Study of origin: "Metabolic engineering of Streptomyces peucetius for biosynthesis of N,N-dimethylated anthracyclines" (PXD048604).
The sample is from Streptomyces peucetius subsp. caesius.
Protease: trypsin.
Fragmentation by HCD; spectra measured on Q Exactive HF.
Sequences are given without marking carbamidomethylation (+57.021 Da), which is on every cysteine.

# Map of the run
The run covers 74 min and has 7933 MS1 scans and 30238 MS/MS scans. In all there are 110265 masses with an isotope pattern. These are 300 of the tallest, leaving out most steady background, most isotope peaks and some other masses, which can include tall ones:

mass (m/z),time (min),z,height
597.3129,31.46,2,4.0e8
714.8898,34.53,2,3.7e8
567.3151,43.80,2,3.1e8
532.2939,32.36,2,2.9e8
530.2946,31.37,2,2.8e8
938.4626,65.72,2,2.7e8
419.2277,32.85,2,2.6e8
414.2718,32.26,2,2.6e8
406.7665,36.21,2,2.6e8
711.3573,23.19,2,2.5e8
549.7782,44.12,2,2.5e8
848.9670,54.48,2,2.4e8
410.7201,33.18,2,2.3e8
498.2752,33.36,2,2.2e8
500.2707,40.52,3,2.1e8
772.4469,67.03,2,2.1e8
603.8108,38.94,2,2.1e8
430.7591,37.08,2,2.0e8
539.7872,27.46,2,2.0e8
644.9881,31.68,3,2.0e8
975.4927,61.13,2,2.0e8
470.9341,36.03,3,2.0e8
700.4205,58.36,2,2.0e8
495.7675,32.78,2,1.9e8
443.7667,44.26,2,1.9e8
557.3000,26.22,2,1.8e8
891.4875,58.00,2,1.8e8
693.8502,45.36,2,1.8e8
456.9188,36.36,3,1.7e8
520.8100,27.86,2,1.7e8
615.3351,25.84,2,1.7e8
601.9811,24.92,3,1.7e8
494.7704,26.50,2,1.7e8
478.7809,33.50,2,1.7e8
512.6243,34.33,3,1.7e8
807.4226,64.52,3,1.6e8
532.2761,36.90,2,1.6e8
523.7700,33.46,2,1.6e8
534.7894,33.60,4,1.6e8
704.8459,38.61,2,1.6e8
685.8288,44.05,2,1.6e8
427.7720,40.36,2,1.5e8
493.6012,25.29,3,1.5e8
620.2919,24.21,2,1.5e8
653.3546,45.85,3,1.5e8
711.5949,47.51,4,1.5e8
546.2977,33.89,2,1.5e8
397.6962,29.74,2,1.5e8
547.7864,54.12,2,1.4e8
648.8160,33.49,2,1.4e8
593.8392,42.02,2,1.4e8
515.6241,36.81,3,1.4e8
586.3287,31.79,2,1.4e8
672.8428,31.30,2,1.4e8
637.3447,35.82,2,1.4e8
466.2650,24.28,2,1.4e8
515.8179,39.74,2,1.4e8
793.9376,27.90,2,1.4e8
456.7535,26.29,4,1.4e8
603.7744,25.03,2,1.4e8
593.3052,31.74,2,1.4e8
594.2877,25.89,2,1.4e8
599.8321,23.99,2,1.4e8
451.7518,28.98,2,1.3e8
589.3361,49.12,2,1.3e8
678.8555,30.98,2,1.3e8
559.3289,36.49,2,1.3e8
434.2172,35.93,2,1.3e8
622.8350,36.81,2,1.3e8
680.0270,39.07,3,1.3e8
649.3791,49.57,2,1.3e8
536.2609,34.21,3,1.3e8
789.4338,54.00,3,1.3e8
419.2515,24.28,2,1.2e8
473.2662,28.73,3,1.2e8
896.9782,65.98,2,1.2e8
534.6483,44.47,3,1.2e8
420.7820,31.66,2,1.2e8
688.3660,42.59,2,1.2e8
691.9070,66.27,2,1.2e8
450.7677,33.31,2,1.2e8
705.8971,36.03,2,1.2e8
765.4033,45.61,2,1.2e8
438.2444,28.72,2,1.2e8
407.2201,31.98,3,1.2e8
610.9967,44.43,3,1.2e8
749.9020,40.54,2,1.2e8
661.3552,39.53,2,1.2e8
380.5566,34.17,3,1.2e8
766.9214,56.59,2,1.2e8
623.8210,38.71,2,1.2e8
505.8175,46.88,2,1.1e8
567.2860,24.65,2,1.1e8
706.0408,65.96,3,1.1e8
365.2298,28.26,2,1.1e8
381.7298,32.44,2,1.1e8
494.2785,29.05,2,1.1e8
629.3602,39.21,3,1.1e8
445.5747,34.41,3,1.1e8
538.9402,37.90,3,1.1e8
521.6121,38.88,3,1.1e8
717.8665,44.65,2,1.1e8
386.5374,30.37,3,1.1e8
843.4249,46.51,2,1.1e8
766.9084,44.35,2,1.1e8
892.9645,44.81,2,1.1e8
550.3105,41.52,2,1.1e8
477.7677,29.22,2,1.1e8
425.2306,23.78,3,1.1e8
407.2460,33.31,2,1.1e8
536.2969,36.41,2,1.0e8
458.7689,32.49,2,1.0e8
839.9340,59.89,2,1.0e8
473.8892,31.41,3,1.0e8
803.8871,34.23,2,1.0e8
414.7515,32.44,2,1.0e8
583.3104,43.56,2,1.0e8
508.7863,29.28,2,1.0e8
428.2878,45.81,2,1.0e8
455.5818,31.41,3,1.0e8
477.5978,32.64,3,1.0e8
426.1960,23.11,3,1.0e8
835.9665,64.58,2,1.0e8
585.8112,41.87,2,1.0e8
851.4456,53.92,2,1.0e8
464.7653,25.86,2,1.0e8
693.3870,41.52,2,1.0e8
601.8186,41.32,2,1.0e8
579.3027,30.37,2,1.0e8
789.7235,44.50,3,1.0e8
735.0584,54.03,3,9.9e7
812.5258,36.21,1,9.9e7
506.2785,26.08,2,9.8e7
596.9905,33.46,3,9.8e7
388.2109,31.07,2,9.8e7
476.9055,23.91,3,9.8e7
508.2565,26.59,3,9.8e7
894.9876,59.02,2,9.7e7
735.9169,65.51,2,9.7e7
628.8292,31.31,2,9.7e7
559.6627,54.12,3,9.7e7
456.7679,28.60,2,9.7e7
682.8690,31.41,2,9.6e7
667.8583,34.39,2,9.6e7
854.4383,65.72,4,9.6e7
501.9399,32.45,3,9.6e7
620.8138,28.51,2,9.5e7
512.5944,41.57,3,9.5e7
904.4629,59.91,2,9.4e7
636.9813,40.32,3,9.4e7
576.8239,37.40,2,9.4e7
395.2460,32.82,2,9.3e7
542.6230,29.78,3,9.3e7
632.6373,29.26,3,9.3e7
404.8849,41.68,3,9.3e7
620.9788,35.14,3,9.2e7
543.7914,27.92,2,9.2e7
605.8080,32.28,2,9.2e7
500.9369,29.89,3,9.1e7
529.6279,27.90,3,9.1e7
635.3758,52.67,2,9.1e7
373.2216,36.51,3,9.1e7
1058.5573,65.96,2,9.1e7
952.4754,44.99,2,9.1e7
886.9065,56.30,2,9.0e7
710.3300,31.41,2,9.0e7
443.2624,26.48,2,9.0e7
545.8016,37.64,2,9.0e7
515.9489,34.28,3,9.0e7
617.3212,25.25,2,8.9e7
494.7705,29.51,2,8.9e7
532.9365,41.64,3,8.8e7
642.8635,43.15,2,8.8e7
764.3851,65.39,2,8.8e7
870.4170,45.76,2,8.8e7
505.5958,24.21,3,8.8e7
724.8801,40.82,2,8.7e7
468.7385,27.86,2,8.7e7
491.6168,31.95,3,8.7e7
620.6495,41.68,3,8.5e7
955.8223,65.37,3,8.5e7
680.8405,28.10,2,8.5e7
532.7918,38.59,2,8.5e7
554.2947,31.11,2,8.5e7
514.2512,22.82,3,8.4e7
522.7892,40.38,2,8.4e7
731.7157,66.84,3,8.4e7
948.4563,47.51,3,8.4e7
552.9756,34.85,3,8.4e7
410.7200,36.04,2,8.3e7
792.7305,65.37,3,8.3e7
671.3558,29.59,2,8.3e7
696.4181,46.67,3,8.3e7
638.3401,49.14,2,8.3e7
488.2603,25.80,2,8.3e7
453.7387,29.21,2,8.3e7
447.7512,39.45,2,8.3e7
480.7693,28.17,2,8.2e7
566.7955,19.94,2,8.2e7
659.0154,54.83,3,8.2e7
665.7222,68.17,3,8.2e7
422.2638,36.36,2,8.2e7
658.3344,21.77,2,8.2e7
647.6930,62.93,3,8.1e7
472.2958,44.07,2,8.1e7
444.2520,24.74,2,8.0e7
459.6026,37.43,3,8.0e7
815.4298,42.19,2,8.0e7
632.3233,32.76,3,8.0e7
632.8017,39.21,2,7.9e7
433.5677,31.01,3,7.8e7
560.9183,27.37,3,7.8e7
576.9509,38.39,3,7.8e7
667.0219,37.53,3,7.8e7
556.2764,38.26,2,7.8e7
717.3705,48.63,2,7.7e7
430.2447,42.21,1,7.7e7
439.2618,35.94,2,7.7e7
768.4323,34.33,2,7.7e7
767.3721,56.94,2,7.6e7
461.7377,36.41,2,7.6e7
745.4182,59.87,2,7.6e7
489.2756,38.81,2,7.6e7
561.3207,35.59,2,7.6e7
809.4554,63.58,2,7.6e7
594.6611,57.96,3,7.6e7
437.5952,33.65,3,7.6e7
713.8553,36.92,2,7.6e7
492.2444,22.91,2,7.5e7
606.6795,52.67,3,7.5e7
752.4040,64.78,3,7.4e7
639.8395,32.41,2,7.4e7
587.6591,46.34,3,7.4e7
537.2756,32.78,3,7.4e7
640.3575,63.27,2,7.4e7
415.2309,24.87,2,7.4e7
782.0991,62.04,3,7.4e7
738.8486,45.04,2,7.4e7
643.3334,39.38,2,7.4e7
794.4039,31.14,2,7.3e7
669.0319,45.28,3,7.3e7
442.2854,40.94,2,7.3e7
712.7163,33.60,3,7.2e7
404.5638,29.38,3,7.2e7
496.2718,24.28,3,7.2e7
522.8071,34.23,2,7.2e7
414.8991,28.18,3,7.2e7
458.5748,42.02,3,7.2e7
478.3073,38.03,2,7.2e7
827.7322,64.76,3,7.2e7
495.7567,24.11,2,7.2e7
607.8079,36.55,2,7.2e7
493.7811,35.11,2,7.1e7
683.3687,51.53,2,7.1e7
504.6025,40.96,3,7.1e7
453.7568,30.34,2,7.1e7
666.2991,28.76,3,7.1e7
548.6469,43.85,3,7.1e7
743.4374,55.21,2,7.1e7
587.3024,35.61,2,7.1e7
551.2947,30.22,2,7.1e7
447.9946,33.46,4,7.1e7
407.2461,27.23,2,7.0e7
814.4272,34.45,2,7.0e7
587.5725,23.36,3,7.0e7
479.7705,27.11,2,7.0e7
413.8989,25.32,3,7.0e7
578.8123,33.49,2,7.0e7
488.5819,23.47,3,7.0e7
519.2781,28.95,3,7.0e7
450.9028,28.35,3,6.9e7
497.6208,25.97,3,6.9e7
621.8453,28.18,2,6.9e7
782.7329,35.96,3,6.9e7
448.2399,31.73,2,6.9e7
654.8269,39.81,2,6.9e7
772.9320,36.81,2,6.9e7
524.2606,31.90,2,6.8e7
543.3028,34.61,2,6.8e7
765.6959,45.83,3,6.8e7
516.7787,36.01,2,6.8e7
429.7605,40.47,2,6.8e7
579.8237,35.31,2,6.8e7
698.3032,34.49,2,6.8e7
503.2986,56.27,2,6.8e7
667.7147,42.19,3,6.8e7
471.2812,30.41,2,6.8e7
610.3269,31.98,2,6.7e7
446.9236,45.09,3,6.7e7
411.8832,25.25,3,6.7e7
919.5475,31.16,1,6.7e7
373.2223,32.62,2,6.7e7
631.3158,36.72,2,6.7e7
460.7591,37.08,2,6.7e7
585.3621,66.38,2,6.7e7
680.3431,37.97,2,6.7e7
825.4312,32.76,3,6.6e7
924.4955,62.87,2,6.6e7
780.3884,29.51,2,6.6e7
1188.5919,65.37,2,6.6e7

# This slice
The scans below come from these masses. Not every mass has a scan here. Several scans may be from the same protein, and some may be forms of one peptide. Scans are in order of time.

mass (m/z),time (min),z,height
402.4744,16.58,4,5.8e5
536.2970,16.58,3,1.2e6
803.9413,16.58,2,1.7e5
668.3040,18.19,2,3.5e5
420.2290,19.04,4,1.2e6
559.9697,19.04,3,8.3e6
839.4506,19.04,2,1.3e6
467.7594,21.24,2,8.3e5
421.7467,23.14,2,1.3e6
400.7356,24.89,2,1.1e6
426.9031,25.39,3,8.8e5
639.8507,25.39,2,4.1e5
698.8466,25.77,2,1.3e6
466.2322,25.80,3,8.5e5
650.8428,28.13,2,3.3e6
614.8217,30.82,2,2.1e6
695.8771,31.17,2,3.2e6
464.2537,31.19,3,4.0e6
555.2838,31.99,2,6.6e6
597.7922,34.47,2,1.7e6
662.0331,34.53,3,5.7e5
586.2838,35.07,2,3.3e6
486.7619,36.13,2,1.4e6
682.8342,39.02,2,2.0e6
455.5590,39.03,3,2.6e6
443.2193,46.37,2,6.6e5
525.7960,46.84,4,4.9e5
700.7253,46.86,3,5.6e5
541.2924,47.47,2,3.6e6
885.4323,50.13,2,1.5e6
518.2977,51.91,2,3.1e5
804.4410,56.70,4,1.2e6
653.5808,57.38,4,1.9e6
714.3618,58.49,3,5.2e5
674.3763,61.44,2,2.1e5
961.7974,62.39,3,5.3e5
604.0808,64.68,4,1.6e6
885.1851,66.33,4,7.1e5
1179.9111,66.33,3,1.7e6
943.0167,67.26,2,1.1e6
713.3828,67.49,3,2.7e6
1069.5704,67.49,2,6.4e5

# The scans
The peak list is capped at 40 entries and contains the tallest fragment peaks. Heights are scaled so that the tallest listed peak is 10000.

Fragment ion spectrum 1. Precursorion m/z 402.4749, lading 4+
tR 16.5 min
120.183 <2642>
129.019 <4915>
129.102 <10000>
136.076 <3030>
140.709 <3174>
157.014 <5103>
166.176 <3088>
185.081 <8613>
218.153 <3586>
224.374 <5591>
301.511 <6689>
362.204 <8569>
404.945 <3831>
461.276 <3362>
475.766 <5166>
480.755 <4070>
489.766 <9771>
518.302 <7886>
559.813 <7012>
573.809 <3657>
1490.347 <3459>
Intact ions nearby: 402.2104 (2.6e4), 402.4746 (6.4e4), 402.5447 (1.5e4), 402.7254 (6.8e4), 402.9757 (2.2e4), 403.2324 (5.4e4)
Peak identities: 129.102 y1-H2O, 218.153 y2, 362.204 y4, 461.276 y5, 480.755 b9-H2O++, 489.766 b9++, 573.809 b11++
Proposed peptides:
* RISRPHGSSPAVGSAK [0.90]

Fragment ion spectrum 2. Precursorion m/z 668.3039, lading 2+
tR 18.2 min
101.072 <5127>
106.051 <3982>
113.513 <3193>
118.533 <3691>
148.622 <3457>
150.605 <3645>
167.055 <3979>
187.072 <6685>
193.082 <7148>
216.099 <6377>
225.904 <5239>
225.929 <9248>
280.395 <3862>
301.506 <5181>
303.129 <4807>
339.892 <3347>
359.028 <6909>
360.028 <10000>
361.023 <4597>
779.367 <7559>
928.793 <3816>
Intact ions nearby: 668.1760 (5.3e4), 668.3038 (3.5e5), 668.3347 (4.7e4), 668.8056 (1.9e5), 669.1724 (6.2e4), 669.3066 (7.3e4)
Peak identities: no ion series assigned
Proposed peptides: no confident match

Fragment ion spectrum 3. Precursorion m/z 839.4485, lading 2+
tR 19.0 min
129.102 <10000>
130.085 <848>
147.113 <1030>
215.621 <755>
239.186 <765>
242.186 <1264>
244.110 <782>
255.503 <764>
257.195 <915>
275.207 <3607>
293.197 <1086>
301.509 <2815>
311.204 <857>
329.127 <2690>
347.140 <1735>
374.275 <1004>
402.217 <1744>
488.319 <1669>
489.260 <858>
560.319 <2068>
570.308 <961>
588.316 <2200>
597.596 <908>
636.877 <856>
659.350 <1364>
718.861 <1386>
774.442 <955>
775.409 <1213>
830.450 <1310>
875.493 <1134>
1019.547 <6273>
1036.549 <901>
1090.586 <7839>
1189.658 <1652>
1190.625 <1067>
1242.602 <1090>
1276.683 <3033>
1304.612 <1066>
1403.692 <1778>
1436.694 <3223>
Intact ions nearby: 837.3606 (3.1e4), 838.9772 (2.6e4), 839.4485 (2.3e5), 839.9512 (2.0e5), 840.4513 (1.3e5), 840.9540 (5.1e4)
Peak identities: 129.102 y1-H2O, 130.085 y1-NH3, 147.113 y1, 242.186 b2, 257.195 y2-H2O, 275.207 y2, 329.127 internal CSV-H2O, 347.140 internal CSV, 374.275 y3, 402.217 b3, 488.319 y4, 560.319 a5, 570.308 b5-H2O, 588.316 b5, 659.350 b6, 718.861 y14++, 774.442 y7, 775.409 y15++, 830.450 parent-H2O++, 875.493 y8, 1019.547 y10, 1090.586 y11, 1189.658 y12, 1276.683 y13, 1403.692 b14
Proposed peptides:
* KLCSVAGSTSAQNVKK [0.90]

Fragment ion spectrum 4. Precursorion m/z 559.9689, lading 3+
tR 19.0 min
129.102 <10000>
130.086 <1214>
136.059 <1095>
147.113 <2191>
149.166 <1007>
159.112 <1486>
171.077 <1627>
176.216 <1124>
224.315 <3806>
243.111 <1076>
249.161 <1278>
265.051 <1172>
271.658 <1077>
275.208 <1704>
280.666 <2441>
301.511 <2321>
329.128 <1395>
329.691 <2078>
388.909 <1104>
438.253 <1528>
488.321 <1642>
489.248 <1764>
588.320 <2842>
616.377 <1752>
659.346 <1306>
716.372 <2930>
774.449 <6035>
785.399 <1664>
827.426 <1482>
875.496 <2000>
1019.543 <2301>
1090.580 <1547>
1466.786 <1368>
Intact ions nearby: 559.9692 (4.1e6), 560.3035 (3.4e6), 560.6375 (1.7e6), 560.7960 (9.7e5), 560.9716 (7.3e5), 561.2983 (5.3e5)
Same neutral mass as scan 3, in a different charge state and at about the same time. Recurring here: scan 3's b6, y1, y2, y4, y7, y8, y10 and y11.
Peak identities: 129.102 y1-H2O, 130.086 y1-NH3, 147.113 y1, 243.111 internal QN, 275.208 y2, 438.253 y8++, 488.321 y4, 489.248 b4, 588.320 b5, 616.377 y5, 659.346 b6, 716.372 b7, 774.449 y7, 785.399 b8-H2O, 875.496 y8, 1019.543 y10, 1090.580 y11
Proposed peptides:
* KLCSVAGSTSAQNVKK [0.99]

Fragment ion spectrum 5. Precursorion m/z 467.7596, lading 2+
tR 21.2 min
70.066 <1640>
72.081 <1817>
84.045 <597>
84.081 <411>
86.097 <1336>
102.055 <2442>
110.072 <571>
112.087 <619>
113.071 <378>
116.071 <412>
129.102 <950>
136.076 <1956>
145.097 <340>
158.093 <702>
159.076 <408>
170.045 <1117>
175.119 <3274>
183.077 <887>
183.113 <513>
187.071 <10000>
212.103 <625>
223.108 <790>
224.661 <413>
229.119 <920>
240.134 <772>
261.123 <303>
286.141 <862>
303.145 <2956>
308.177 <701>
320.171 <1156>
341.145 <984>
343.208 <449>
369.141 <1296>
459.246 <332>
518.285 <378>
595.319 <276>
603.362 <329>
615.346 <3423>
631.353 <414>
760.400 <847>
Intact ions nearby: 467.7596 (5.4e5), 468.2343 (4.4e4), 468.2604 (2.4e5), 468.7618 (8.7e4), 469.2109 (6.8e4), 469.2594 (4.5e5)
Peak identities: 70.066 immonium P, 84.045 immonium E-H2O, 86.097 immonium L/I, 102.055 immonium E, 112.087 immonium R-NH3, 136.076 immonium Y, 158.093 y1-NH3, 175.119 y1, 303.145 b2-NH3, 308.177 y5++, 320.171 b2, 459.246 parent-NH3++, 603.362 a5, 615.346 y5, 631.353 b5, 760.400 b6
Proposed peptides:
* YRPTIER [0.95]

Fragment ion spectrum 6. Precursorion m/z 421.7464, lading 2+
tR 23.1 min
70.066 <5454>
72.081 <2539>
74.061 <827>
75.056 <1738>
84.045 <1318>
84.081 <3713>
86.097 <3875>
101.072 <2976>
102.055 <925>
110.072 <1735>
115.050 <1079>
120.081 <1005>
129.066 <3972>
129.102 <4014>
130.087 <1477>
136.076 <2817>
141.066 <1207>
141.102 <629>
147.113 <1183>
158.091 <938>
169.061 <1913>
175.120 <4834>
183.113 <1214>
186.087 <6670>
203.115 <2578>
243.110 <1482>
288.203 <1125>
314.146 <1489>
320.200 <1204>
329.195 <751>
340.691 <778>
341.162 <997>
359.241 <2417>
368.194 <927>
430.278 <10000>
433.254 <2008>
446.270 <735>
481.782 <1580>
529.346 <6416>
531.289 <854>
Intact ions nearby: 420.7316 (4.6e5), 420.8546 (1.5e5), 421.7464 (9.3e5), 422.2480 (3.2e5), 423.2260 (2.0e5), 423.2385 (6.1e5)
Peak identities: 72.081 immonium V, 84.045 immonium Q-NH3, 86.097 immonium L/I, 101.072 a2, 115.050 internal GG, 129.066 b2, 158.091 a3, 175.120 y1, 186.087 b3, 243.110 internal GGQ, 288.203 y2, 314.146 b4, 359.241 y3, 430.278 y4, 529.346 y5
Proposed peptides:
* AGGQVAALR [0.99]

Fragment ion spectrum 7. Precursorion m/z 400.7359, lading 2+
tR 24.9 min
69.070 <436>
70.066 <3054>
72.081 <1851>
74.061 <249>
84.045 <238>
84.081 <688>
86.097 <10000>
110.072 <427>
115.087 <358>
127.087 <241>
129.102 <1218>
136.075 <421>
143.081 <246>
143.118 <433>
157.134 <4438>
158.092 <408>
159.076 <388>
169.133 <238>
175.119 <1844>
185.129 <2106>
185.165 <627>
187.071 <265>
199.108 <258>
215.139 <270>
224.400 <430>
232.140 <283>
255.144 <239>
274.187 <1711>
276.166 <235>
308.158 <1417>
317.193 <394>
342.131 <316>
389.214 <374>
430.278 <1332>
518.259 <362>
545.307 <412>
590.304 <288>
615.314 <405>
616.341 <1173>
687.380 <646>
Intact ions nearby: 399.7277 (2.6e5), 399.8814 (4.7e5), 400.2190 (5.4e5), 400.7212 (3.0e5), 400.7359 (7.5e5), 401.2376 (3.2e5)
Peak identities: 86.097 immonium L/I, 115.087 internal AA-CO, 143.081 internal AA, 157.134 a2, 158.092 y1-NH3, 159.076 internal AD-CO, 175.119 y1, 185.129 b2, 187.071 internal AD, 317.193 y3, 430.278 y4, 545.307 y5, 616.341 y6, 687.380 y7
Proposed peptides:
* IAADIAAR [0.99]

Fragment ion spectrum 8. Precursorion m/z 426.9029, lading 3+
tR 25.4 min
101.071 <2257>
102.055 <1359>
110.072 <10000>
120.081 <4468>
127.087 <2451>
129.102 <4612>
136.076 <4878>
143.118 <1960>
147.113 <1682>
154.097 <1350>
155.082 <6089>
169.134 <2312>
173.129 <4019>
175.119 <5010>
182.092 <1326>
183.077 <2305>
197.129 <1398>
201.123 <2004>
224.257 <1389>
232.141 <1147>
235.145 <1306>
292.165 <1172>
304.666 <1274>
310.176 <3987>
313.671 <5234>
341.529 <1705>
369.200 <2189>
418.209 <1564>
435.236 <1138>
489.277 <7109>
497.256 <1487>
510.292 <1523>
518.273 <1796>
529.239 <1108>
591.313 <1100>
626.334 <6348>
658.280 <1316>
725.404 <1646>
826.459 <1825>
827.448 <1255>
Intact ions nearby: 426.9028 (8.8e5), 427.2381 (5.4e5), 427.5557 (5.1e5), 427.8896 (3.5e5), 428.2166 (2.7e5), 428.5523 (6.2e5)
Peak identities: 101.071 a1, 110.072 immonium H, 127.087 internal GP-CO, 155.082 internal GP, 169.134 internal PV-CO, 173.129 internal VT-CO, 175.119 y1, 182.092 b2-H2O, 183.077 b2-NH3, 197.129 internal PV, 201.123 internal VT, 304.666 y5-H2O++, 313.671 y5++, 341.529 y9+++, 435.236 b5-H2O, 489.277 y4, 626.334 y5, 725.404 y6, 826.459 y7
Proposed peptides:
* QAGPVTVHSLNR [0.90]

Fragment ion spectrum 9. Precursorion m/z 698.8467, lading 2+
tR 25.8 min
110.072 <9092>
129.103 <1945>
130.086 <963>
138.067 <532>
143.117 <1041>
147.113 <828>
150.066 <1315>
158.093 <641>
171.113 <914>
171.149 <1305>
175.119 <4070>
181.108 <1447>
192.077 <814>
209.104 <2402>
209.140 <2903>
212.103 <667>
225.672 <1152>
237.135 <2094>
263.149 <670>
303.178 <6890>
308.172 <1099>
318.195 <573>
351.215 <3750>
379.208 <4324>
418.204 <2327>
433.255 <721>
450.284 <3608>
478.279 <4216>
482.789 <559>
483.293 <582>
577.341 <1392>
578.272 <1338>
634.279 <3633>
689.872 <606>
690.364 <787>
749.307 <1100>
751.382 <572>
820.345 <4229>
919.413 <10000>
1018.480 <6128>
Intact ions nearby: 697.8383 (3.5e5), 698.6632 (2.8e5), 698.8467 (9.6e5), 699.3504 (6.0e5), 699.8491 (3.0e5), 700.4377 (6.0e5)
Peak identities: 110.072 immonium H, 143.117 a2, 158.093 y1-NH3, 171.113 b2, 175.119 y1, 181.108 internal AH-CO, 209.104 internal AH, 209.140 internal HV-CO, 237.135 internal HV, 303.178 y3, 308.172 internal AHV, 351.215 a4, 379.208 b4, 418.204 y4, 450.284 a5, 478.279 b5, 577.341 b6, 578.272 y11++, 634.279 y6, 749.307 y7, 820.345 y8, 919.413 y9, 1018.480 y10
Proposed peptides:
* GLAHVVADTDDGAR [0.99]

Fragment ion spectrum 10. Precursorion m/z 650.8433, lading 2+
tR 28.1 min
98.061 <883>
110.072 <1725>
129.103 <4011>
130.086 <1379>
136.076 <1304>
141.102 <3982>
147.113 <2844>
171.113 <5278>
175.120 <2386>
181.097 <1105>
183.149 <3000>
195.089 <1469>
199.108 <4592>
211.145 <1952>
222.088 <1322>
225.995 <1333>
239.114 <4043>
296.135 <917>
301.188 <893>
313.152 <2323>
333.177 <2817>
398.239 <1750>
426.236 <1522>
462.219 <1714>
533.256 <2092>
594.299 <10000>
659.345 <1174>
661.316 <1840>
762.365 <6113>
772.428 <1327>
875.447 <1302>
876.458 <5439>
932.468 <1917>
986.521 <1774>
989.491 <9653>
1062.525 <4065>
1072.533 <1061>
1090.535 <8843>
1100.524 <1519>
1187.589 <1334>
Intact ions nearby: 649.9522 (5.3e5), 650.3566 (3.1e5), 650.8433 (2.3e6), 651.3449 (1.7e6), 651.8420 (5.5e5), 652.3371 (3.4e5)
Peak identities: 129.103 y1-H2O, 130.086 y1-NH3, 147.113 y1, 171.113 internal GI, 181.097 internal PT-H2O, 183.149 a2, 199.108 internal PT, 211.145 b2, 313.152 internal PTGG, 333.177 y3, 398.239 a5, 426.236 b5, 462.219 y4, 533.256 y5, 594.299 y12++, 661.316 y6, 762.365 y7, 875.447 y8, 932.468 y9, 989.491 y10, 1072.533 y11-H2O, 1090.535 y11, 1187.589 y12
Proposed peptides:
* IPTGGITQAEGEK [0.99]

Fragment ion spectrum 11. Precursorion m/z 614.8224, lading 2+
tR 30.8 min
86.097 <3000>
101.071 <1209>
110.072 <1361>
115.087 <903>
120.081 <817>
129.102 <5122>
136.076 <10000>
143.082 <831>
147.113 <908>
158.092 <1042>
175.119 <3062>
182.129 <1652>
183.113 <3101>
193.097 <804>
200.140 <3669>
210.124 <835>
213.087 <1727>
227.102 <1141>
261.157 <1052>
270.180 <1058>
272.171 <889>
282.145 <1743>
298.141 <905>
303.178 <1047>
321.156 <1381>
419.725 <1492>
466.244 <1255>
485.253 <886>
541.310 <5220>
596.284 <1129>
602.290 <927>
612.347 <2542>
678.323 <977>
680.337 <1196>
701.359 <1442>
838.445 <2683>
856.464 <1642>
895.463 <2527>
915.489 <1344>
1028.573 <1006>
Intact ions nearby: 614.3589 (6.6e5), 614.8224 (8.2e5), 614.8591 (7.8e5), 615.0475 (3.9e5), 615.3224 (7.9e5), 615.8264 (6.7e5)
Peak identities: 86.097 immonium L/I, 136.076 immonium Y, 158.092 y1-NH3, 175.119 y1, 227.102 internal PE, 272.171 y2, 298.141 internal PEA, 419.725 y8++, 541.310 y5, 612.347 y6, 838.445 y8, 895.463 y9
Proposed peptides:
* LGYGPEAPATPR [0.99]

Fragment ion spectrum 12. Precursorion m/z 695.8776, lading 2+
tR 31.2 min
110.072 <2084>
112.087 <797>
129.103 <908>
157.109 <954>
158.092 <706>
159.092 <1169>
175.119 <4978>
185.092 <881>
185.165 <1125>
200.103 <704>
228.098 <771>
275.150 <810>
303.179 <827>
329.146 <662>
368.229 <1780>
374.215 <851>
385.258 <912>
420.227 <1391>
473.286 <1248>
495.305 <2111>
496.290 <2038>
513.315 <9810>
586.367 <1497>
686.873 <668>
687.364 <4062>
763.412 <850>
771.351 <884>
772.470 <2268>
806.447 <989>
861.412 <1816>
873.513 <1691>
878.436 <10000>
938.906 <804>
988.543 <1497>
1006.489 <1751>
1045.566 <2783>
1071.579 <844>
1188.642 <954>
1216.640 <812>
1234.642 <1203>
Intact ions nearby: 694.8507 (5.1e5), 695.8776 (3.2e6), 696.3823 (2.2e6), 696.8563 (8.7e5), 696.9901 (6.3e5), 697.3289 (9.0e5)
Peak identities: 112.087 immonium R-NH3, 157.109 y1-H2O, 158.092 y1-NH3, 175.119 y1, 368.229 y3-NH3, 385.258 y3, 495.305 y4-H2O, 496.290 y4-NH3, 513.315 y4, 686.873 parent-H2O++, 687.364 parent-NH3++, 763.412 b7, 861.412 b8-NH3, 878.436 b8, 1006.489 b9, 1071.579 y10, 1188.642 a11, 1216.640 b11, 1234.642 y11
Proposed peptides:
* RYSSGLVDQPLR [0.99]

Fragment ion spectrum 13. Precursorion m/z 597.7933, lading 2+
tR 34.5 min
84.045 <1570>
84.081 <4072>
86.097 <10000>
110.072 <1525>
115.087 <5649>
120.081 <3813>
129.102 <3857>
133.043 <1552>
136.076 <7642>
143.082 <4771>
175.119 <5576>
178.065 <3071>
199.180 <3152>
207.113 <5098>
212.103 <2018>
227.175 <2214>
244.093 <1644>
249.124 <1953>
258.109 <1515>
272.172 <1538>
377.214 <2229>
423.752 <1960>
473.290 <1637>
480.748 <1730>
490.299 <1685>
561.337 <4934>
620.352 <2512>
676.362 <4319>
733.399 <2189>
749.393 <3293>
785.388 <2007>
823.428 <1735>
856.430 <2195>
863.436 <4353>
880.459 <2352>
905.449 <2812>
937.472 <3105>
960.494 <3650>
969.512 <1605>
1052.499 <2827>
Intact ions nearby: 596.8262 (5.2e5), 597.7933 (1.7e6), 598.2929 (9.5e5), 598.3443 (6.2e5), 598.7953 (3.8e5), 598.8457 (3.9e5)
Peak identities: 86.097 immonium L/I, 115.087 a2, 120.081 immonium F, 143.082 b2, 175.119 y1, 244.093 internal ADG, 258.109 b3, 377.214 y3, 490.299 y4, 561.337 y5, 676.362 y6, 823.428 y7, 880.459 y8, 937.472 y9, 1052.499 y10
Proposed peptides:
* AADGGFDAITTR [0.99]

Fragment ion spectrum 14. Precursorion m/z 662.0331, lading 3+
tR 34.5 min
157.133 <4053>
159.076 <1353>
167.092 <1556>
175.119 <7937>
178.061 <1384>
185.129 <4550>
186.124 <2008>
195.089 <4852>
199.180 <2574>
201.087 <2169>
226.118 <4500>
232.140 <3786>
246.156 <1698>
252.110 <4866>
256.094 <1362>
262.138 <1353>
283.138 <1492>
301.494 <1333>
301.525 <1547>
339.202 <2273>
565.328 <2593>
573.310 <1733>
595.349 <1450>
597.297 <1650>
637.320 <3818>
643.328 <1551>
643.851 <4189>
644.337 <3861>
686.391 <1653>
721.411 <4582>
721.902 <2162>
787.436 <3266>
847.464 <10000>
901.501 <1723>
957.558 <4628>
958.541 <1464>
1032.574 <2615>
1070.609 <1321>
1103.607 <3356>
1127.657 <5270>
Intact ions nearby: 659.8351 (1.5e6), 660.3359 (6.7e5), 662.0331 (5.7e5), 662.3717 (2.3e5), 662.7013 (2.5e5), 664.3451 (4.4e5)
Peak identities: 157.133 a2, 175.119 y1, 185.129 b2, 339.202 internal PQI, 637.320 y5, 721.411 y13++, 847.464 y7, 958.541 y8-NH3, 1032.574 y9, 1103.607 y10
Proposed peptides:
* IATGAEPQIAGKPLPPMHR [0.90]

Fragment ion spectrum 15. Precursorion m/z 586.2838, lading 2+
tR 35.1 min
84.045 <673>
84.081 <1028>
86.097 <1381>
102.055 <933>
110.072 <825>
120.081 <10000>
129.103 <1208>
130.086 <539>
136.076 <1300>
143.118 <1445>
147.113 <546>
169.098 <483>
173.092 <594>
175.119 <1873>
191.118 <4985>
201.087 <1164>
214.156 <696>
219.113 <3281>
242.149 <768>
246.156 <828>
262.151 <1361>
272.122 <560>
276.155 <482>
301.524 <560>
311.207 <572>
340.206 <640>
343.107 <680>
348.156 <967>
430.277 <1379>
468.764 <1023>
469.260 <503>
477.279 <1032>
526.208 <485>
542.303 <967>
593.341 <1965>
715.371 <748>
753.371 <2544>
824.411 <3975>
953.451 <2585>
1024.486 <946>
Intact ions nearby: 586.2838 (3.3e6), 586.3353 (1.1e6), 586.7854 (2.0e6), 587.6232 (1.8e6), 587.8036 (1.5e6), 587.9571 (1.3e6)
Peak identities: 84.045 immonium E-H2O, 86.097 immonium L/I, 102.055 immonium E, 120.081 immonium F, 136.076 immonium Y, 173.092 internal AE-CO, 175.119 y1, 191.118 a2, 201.087 internal AE, 219.113 b2, 246.156 y2, 272.122 internal AEA, 348.156 b3, 430.277 y4, 593.341 y5, 753.371 y6, 824.411 y7, 953.451 y8, 1024.486 y9
Proposed peptides:
* FAEACYAIAR [0.99]

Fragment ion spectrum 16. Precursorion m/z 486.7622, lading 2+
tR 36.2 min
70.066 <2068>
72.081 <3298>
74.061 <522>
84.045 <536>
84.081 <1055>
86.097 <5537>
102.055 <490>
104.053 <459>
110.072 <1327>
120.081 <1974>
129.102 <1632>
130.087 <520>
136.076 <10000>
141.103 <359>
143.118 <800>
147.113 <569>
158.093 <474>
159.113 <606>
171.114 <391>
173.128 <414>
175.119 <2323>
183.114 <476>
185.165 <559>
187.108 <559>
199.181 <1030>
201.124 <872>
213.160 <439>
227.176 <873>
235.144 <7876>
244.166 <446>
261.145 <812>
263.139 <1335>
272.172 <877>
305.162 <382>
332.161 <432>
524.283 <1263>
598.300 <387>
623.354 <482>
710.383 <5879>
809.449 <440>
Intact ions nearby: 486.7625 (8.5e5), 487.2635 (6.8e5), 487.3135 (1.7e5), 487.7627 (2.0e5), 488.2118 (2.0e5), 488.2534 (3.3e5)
Peak identities: 72.081 immonium V, 74.061 immonium T, 120.081 immonium F, 136.076 immonium Y, 158.093 y1-NH3, 159.113 internal VS-CO, 173.128 internal VT-CO, 175.119 y1, 183.114 internal VT-H2O, 187.108 internal VS, 201.124 internal VT, 235.144 a2, 263.139 b2, 305.162 y2-NH3, 332.161 b3-H2O, 524.283 y4, 623.354 y5, 710.383 y6, 809.449 y7
Proposed peptides:
* YVSVTTFR [0.99]

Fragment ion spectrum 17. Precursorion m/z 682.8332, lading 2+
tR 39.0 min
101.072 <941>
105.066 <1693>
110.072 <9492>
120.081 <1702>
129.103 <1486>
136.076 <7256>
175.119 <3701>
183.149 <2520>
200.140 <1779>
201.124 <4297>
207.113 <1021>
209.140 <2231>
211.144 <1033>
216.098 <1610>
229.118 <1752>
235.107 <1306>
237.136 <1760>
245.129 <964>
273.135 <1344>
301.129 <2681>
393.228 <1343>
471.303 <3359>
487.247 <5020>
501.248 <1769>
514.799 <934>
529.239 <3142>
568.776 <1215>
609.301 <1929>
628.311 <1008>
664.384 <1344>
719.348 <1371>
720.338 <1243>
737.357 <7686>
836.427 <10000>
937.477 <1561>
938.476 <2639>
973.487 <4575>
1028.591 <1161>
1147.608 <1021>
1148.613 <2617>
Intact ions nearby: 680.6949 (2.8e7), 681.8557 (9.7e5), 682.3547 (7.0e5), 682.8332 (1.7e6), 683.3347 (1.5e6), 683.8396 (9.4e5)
Peak identities: 101.072 immonium Q, 110.072 immonium H, 120.081 immonium F, 136.076 immonium Y, 175.119 y1, 201.124 a2, 209.140 internal HV-CO, 216.098 internal QS, 229.118 b2, 237.136 internal HV, 273.135 internal YH-CO, 301.129 internal YH, 393.228 y3, 487.247 y8++, 501.248 a4, 529.239 b4, 568.776 y9++, 609.301 y5, 628.311 b5, 719.348 y6-H2O, 720.338 y6-NH3, 737.357 y6, 836.427 y7, 973.487 y8
Proposed peptides:
* DLYHVQSEFAR [0.99]

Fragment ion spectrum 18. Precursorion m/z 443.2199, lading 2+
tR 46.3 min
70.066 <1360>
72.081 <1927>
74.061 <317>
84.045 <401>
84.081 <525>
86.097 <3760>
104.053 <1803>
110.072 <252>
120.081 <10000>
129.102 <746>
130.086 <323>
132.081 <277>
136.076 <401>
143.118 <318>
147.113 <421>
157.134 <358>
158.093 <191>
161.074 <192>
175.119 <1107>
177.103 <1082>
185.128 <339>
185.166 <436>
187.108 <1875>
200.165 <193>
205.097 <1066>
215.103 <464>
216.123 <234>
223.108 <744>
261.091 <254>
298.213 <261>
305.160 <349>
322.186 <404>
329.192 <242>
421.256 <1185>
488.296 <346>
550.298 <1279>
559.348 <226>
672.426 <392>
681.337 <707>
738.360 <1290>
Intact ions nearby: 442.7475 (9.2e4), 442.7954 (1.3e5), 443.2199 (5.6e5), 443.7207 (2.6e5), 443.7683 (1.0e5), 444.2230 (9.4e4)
Peak identities: 72.081 immonium V, 84.045 immonium E-H2O, 104.053 immonium M, 120.081 immonium F, 158.093 y1-NH3, 175.119 y1, 177.103 a2, 205.097 b2, 261.091 internal ME, 305.160 y2-NH3, 322.186 y2, 421.256 y3, 550.298 y4, 681.337 y5, 738.360 y6
Proposed peptides:
* FGMEVFR [0.99]

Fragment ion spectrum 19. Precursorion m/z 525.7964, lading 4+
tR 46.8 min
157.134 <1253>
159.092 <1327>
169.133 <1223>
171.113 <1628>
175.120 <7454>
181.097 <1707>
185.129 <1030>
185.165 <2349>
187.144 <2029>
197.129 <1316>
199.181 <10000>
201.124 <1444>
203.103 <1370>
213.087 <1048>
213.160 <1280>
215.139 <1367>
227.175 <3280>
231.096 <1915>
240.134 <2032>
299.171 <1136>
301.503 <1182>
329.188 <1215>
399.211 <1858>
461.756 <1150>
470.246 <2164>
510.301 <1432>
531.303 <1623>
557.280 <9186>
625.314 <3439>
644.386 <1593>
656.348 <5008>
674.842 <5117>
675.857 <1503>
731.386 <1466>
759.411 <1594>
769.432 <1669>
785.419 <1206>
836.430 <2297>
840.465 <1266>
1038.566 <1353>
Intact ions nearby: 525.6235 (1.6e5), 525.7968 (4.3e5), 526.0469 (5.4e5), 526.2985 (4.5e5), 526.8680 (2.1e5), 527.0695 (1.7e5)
Peak identities: 157.134 internal LA-CO, 169.133 internal VP-CO, 175.120 y1, 185.129 internal LA, 185.165 internal LV-CO, 187.144 internal LT-CO, 197.129 internal VP, 199.181 a2, 203.103 internal TE-CO, 213.087 internal TE-H2O, 213.160 internal LV, 215.139 internal LT, 227.175 b2, 231.096 internal TE, 399.211 y3, 470.246 y4, 557.280 y5, 656.348 y6, 769.432 y7, 840.465 y8, 1038.566 y10
Proposed peptides:
* LLTELAAHNVPTALVSASHR [0.90]

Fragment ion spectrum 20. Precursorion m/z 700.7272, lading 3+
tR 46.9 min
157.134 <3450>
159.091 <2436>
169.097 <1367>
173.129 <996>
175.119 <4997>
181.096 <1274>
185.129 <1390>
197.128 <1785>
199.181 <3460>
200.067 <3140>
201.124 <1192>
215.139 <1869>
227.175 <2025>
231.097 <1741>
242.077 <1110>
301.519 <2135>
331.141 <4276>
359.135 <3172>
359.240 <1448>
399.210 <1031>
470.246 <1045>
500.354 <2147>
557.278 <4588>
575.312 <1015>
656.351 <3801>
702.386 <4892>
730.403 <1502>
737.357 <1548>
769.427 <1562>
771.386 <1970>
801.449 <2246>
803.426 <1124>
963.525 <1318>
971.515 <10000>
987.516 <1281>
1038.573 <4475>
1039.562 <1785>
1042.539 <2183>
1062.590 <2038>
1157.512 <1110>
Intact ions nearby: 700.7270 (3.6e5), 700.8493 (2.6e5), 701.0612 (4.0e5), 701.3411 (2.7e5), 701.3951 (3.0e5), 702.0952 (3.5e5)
The same neutral mass as scan 19, in a different charge state and at about the same time. The peaks in common include that scan's b2, y1, y3, y4, y5, y6, y7 and y10.
Peak identities: 175.119 y1, 199.181 a2, 227.175 b2, 399.210 y3, 470.246 y4, 557.278 y5, 656.351 y6, 769.427 y7, 963.525 b9, 1038.573 y10, 1062.590 b10
Proposed peptides:
* LLTELAAHNVPTALVSASHR [0.99]

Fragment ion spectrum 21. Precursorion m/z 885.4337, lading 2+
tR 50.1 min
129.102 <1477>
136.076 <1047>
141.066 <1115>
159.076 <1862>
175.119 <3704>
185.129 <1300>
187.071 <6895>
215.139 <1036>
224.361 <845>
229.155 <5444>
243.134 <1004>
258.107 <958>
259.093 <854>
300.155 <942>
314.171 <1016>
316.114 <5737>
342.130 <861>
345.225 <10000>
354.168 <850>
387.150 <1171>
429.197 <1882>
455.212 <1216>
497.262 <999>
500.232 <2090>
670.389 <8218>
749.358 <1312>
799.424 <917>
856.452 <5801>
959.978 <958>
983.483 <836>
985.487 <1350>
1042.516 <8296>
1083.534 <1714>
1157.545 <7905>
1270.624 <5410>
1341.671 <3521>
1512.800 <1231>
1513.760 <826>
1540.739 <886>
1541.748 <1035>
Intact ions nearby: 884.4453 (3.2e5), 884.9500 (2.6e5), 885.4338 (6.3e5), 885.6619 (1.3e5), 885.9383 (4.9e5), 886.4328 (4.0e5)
Peak identities: 159.076 a2, 175.119 y1, 185.129 internal LA, 187.071 b2, 215.139 internal EL-CO, 243.134 internal EL, 259.093 internal EE, 300.155 internal ALD, 314.171 internal ELA, 316.114 b3, 345.225 y3, 429.197 b4, 455.212 internal EPLD, 500.232 b5, 670.389 y6, 799.424 y7, 856.452 y8, 985.487 y9, 1042.516 y10, 1157.545 y11, 1270.624 y12, 1341.671 y13
Proposed peptides:
* GEELALDGEGEPLDGLR [0.99]

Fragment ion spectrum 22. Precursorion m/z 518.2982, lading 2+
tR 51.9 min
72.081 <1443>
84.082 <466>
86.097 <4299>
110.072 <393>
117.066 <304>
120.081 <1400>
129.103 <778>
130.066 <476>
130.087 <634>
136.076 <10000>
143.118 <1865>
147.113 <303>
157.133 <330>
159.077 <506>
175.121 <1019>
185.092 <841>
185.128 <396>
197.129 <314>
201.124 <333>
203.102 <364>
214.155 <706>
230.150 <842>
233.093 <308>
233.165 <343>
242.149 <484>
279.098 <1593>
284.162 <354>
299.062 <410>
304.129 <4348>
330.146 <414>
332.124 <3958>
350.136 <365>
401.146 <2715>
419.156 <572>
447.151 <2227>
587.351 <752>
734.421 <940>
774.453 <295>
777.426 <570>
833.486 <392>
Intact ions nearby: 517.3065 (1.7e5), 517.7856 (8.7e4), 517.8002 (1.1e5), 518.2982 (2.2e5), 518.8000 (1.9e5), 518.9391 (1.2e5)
Peak identities: 72.081 immonium V, 86.097 immonium L/I, 120.081 immonium F, 175.121 y1, 185.092 b2-H2O, 203.102 b2, 284.162 b3-H2O, 587.351 y5, 734.421 y6, 833.486 y7
Proposed peptides:
* TTVFGLIER [0.70]

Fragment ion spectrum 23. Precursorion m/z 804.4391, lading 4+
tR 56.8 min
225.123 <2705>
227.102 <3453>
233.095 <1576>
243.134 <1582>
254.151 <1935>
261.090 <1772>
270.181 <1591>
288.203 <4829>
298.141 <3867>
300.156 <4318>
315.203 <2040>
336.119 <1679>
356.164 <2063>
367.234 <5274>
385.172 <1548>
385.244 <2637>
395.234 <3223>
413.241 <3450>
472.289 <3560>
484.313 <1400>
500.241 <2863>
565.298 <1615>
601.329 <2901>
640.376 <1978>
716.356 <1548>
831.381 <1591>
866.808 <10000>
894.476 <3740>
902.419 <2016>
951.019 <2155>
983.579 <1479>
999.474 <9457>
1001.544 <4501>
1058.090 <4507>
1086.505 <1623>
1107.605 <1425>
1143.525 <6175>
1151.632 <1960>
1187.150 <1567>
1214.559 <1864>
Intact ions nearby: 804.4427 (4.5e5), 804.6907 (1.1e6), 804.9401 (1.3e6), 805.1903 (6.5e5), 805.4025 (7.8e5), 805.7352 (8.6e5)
Peak identities: no ion series assigned
Proposed peptides: unidentified
Several fragments fit a peptide of similar m/z: EMLATLTGAAVAAAGSPADDEPISR, 3+, precursor 805.40. Ions: 261.090 b2, 472.289 y4, 601.329 y5, 716.356 y6, 831.381 y7, 902.419 y8, 999.474 y9, 1086.505 y10, 1143.525 y11, 1214.559 y12

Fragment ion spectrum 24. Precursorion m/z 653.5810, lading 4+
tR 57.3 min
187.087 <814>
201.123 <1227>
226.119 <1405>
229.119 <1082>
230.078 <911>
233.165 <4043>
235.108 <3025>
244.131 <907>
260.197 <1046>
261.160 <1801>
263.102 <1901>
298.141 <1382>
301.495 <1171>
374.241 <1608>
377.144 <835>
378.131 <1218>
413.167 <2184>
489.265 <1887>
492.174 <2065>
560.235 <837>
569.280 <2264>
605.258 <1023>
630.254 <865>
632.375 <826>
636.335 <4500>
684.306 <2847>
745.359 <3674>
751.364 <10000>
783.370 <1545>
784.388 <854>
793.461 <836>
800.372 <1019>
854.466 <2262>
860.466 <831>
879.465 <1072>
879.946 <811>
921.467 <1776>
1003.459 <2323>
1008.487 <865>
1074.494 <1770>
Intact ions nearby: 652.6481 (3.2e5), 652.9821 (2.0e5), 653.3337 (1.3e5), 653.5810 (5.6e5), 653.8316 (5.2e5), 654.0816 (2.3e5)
Peak identities: no ion series assigned
Proposed peptides: unknown
Several fragments fit a peptide of similar m/z: LGWPAEDLAGYVDGEAHR, 3+, precursor 652.65. Ions: 569.280 y5, 684.306 y6, 783.370 y7, 1003.459 y9, 1074.494 y10

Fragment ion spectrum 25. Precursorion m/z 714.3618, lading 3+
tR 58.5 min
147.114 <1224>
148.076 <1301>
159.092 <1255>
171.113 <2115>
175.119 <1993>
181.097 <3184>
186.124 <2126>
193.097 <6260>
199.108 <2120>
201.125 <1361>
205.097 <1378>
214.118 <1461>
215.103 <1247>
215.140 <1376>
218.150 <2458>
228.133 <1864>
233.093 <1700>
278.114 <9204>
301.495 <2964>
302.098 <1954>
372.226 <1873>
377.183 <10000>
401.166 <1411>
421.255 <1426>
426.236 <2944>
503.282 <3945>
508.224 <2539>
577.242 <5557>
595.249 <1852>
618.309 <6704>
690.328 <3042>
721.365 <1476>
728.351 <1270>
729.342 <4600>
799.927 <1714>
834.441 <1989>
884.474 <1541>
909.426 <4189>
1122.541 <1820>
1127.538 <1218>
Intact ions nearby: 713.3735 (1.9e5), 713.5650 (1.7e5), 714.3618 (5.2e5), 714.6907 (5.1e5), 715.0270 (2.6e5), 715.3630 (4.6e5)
Peak identities: no ion series assigned
Proposed peptides: none found

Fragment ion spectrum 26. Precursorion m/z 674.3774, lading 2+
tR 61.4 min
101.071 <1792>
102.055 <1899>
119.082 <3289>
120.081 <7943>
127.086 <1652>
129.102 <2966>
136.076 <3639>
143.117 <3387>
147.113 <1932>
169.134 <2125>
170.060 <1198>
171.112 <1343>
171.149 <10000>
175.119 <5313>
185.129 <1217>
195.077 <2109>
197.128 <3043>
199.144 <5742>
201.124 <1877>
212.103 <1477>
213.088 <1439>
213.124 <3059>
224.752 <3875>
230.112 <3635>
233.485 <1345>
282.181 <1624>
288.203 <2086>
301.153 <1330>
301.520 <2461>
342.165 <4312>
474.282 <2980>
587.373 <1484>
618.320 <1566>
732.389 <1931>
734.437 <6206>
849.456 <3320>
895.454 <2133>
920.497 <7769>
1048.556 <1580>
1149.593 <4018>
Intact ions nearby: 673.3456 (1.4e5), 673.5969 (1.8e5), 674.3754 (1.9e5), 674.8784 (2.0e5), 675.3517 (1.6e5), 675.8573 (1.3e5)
Peak identities: 101.071 immonium Q, 120.081 immonium F, 171.149 a2, 175.119 y1, 199.144 b2, 201.124 internal VT, 212.103 internal TQ-H2O, 230.112 internal TQ, 282.181 b3-H2O, 288.203 y2, 301.153 internal TQA, 474.282 y3, 587.373 y4, 734.437 y5, 849.456 y6, 920.497 y7, 1048.556 y8, 1149.593 y9
Proposed peptides:
* VVTQADFLWLR [0.99]

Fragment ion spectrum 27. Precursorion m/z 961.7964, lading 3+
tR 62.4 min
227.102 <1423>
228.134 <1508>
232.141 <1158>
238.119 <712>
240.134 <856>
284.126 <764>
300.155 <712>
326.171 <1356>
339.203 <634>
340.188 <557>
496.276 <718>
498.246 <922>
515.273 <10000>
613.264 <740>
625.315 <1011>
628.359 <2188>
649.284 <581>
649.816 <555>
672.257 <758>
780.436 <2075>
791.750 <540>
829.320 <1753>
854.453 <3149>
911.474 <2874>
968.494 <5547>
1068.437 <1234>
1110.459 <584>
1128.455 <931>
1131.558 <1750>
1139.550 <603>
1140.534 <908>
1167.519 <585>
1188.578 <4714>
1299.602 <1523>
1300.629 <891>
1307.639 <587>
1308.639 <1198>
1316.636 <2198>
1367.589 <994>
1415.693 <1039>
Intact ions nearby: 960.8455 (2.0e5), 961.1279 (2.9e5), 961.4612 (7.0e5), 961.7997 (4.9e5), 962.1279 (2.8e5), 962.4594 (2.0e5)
Peak identities: 227.102 internal EP, 228.134 internal VQ, 232.141 y2, 240.134 internal PAA, 284.126 internal DPA, 300.155 b3, 326.171 internal EPV, 339.203 internal PAAV, 340.188 internal LEP, 496.276 b5, 498.246 y4-NH3, 515.273 y4, 625.315 b6, 628.359 y5, 649.816 y12-H2O++, 854.453 y7, 911.474 y8, 968.494 y9, 1110.459 b11-H2O, 1128.455 b11, 1131.558 y10, 1188.578 y11, 1299.602 y12-NH3, 1316.636 y12, 1367.589 b14, 1415.693 y13
Proposed peptides:
* GLEPVESADDDPAAVVQGYGGPELPWGR picked at isotope +2 [0.95]

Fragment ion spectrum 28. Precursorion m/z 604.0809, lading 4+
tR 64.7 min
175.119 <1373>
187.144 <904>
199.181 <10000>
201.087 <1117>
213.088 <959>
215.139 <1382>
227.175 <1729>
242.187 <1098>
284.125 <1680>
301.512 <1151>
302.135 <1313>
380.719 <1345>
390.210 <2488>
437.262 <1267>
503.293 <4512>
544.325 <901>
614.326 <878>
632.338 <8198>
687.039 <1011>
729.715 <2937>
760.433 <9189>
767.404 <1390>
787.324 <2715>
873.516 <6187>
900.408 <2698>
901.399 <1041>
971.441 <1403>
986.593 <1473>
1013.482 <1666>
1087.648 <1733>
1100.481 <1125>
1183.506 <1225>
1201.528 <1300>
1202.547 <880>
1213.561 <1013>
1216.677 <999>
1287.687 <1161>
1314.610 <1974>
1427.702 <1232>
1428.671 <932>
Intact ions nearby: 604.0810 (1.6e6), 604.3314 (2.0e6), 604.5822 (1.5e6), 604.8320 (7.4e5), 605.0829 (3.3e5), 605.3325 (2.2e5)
Peak identities: 175.119 y1, 187.144 internal TI-CO, 199.181 a2, 201.087 internal AE, 215.139 internal TI, 227.175 b2, 242.187 internal IK, 284.125 internal AET-H2O, 302.135 internal AET, 380.719 y7++, 390.210 y4, 437.262 y8++, 503.293 y5, 544.325 y10++, 614.326 y6-H2O, 632.338 y6, 729.715 y19+++, 760.433 y7, 767.404 y20+++, 873.516 y8, 986.593 y9, 1013.482 b8, 1087.648 y10, 1216.677 y11, 1427.702 b12
Proposed peptides:
* IIEDREQEIAETIIKELGGTR [0.99]

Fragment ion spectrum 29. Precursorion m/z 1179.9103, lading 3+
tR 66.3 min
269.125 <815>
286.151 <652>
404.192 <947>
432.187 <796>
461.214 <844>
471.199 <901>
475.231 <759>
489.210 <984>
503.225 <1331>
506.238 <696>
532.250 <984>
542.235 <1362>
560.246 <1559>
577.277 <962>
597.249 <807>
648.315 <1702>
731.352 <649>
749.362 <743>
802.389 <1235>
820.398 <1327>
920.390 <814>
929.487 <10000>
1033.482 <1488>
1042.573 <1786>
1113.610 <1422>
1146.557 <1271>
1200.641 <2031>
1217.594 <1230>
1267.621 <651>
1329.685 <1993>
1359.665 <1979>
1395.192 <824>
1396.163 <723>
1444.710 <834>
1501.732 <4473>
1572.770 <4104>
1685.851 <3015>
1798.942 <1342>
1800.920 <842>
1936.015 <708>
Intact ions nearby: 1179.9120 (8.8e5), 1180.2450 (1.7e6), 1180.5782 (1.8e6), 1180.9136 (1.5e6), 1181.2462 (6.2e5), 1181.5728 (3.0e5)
Peak identities: 269.125 internal GPGG, 286.151 y2-H2O, 432.187 internal PGGGY, 489.210 y4-NH3, 503.225 internal PGGGYA, 506.238 y4, 560.246 y5-NH3, 577.277 y5, 597.249 internal PSPEAD, 648.315 y6, 731.352 b8-H2O, 749.362 b8, 802.389 b9-H2O, 820.398 b9, 929.487 y9, 1042.573 y10, 1113.610 y11, 1200.641 y12, 1267.621 y24++, 1329.685 y13, 1359.665 y26++, 1395.192 y27++, 1444.710 y14, 1501.732 y15, 1572.770 y16, 1685.851 y17, 1798.942 y18
Proposed peptides:
* FLGPGGGYAPSPEADWHLLAGDESALPAIAAAMER [0.99]

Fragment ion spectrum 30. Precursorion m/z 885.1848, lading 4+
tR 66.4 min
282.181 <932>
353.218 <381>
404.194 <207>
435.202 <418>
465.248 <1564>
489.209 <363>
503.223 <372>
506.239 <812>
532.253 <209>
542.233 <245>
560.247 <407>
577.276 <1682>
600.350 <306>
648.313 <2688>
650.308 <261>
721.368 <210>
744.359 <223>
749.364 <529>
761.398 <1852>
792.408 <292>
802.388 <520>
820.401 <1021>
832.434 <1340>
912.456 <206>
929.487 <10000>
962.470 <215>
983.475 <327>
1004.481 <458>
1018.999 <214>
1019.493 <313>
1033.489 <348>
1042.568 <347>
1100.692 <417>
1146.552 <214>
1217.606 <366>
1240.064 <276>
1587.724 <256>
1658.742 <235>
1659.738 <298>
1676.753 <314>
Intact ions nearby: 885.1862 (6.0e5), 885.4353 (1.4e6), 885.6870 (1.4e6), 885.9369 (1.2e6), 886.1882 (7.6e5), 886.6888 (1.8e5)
The same neutral mass as scan 29, in a different charge state and at about the same time. Recurring here: that scan's b8, b9, y4, y5, y6, y9 and y10.
Peak identities: 282.181 internal ALP, 353.218 internal ALPA, 435.202 y3, 465.248 y9++, 489.209 y4-NH3, 503.223 internal PGGGYA, 506.239 y4, 560.247 y5-NH3, 577.276 y5, 648.313 y6, 721.368 a8, 749.364 b8, 761.398 y7, 792.408 a9, 802.388 b9-H2O, 820.401 b9, 832.434 y8, 912.456 y9-NH3, 929.487 y9, 983.475 b19++, 1004.481 b11, 1018.999 b20++, 1019.493 b20++ iso1, 1042.568 y10
Proposed peptides:
* FLGPGGGYAPSPEADWHLLAGDESALPAIAAAMER [0.90]

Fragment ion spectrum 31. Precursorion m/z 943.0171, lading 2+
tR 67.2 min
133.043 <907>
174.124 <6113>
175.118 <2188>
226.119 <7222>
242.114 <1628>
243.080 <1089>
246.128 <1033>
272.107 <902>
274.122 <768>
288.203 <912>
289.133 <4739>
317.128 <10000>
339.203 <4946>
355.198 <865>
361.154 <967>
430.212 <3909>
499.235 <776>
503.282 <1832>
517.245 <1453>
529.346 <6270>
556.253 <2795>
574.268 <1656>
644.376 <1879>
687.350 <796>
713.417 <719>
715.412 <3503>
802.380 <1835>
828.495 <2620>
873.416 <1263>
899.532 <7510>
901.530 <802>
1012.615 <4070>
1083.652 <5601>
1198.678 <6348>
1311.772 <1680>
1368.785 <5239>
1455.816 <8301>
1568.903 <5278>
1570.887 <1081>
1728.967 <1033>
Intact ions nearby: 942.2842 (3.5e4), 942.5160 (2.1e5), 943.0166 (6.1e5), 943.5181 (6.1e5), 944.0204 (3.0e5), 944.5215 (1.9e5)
Peak identities: no ion series assigned
Proposed peptides: unassigned

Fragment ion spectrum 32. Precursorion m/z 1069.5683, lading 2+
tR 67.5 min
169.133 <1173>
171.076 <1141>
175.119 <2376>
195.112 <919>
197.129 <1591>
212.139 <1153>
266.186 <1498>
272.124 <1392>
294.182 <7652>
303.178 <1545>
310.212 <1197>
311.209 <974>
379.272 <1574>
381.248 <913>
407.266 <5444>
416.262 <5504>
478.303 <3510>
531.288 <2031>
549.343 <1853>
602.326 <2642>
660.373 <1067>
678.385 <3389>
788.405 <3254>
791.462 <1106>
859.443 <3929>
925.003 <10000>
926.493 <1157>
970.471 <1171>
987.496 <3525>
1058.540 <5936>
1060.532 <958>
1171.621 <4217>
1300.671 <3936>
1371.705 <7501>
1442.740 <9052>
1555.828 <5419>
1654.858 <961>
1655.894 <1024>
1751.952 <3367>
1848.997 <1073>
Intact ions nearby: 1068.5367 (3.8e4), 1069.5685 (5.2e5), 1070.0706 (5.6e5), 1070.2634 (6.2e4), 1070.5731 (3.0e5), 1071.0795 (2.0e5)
Peak identities: 169.133 internal PV-CO, 171.076 b2-H2O, 175.119 y1, 195.112 internal PP, 197.129 internal PV, 272.124 b3-H2O, 294.182 internal PPV, 303.178 y2, 310.212 internal PVL, 381.248 internal PVLA, 407.266 internal PPVL, 416.262 y3, 478.303 internal PPVLA, 531.288 y4, 549.343 internal PPVLAA, 602.326 y5, 678.385 b7-H2O, 788.405 y6, 859.443 y7, 925.003 y17++, 970.471 y8-NH3, 987.496 y8, 1058.540 y9, 1171.621 y10, 1300.671 y11, 1371.705 y12, 1442.740 y13, 1555.828 y14, 1751.952 y16, 1848.997 y17
Proposed peptides:
* STTPPVLAAELAQAWADIQR [0.99]

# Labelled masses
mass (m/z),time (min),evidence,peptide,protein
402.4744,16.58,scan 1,RISRPHGSSPAVGSAK,-
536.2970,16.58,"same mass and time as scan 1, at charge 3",RISRPHGSSPAVGSAK,-
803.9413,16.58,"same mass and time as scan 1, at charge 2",RISRPHGSSPAVGSAK,-
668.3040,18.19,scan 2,not assigned,-
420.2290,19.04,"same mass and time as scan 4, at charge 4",KLCSVAGSTSAQNVKK,-
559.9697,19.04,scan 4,KLCSVAGSTSAQNVKK,-
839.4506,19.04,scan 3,KLCSVAGSTSAQNVKK,-
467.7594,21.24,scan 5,YRPTIER,SprT-like domain-containing protein (A0ABY6ICD3)
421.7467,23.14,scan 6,AGGQVAALR,-
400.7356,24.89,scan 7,IAADIAAR,-
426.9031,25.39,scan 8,QAGPVTVHSLNR,-
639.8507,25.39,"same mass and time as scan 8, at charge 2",QAGPVTVHSLNR,-
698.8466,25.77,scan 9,GLAHVVADTDDGAR,-
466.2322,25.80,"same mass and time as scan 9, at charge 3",GLAHVVADTDDGAR,-
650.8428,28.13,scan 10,IPTGGITQAEGEK,-
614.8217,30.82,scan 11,LGYGPEAPATPR,-
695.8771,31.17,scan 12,RYSSGLVDQPLR,-
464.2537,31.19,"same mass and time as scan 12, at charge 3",RYSSGLVDQPLR,-
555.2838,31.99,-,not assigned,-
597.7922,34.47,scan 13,AADGGFDAITTR,-
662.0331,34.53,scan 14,IATGAEPQIAGKPLPPMHR,HAD hydrolase-like protein (A0ABY6I3N8)
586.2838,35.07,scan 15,FAEACYAIAR,HAD hydrolase-like protein (A0ABY6I3N8)
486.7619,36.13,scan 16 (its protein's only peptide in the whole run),YVSVTTFR,PPOX class F420-dependent oxidoreductase (A0ABY6IEI8) (rests on one peptide)
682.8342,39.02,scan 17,DLYHVQSEFAR,-
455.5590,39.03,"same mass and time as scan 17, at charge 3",DLYHVQSEFAR,-
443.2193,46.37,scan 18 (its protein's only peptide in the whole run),FGMEVFR,nuoB (rests on one peptide)
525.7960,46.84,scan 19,LLTELAAHNVPTALVSASHR,-
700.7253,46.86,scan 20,LLTELAAHNVPTALVSASHR,-
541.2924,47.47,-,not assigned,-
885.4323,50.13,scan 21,GEELALDGEGEPLDGLR,HAD hydrolase-like protein (A0ABY6I3N8)
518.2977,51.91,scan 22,TTVFGLIER (uncertain),-
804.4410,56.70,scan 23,not assigned,-
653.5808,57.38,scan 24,not assigned,-
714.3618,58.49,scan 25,not assigned,-
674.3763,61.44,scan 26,VVTQADFLWLR,GNAT family N-acetyltransferase (A0ABY6I7M0)
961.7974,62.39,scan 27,GLEPVESADDDPAAVVQGYGGPELPWGR picked at isotope +2,HAD hydrolase-like protein (A0ABY6I3N8)
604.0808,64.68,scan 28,IIEDREQEIAETIIKELGGTR,-
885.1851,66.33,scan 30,FLGPGGGYAPSPEADWHLLAGDESALPAIAAAMER,-
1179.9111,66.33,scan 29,FLGPGGGYAPSPEADWHLLAGDESALPAIAAAMER,-
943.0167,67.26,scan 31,not assigned,-
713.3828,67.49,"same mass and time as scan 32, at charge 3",STTPPVLAAELAQAWADIQR,SprT-like domain-containing protein (A0ABY6ICD3)
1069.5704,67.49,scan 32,STTPPVLAAELAQAWADIQR,SprT-like domain-containing protein (A0ABY6ICD3)

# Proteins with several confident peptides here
- Scans 5 and 32: 2 peptides of SprT-like domain-containing protein (OGH68_26530, A0ABY6ICD3). These scans cover residues 2-21 and 114-120 of its 197 residues.
- Scans 14, 15, 21 and 27: 4 peptides of HAD hydrolase-like protein (OGH68_07735, A0ABY6I3N8). These scans cover residues 122-159, 191-209 and 298-314 of its 342 residues.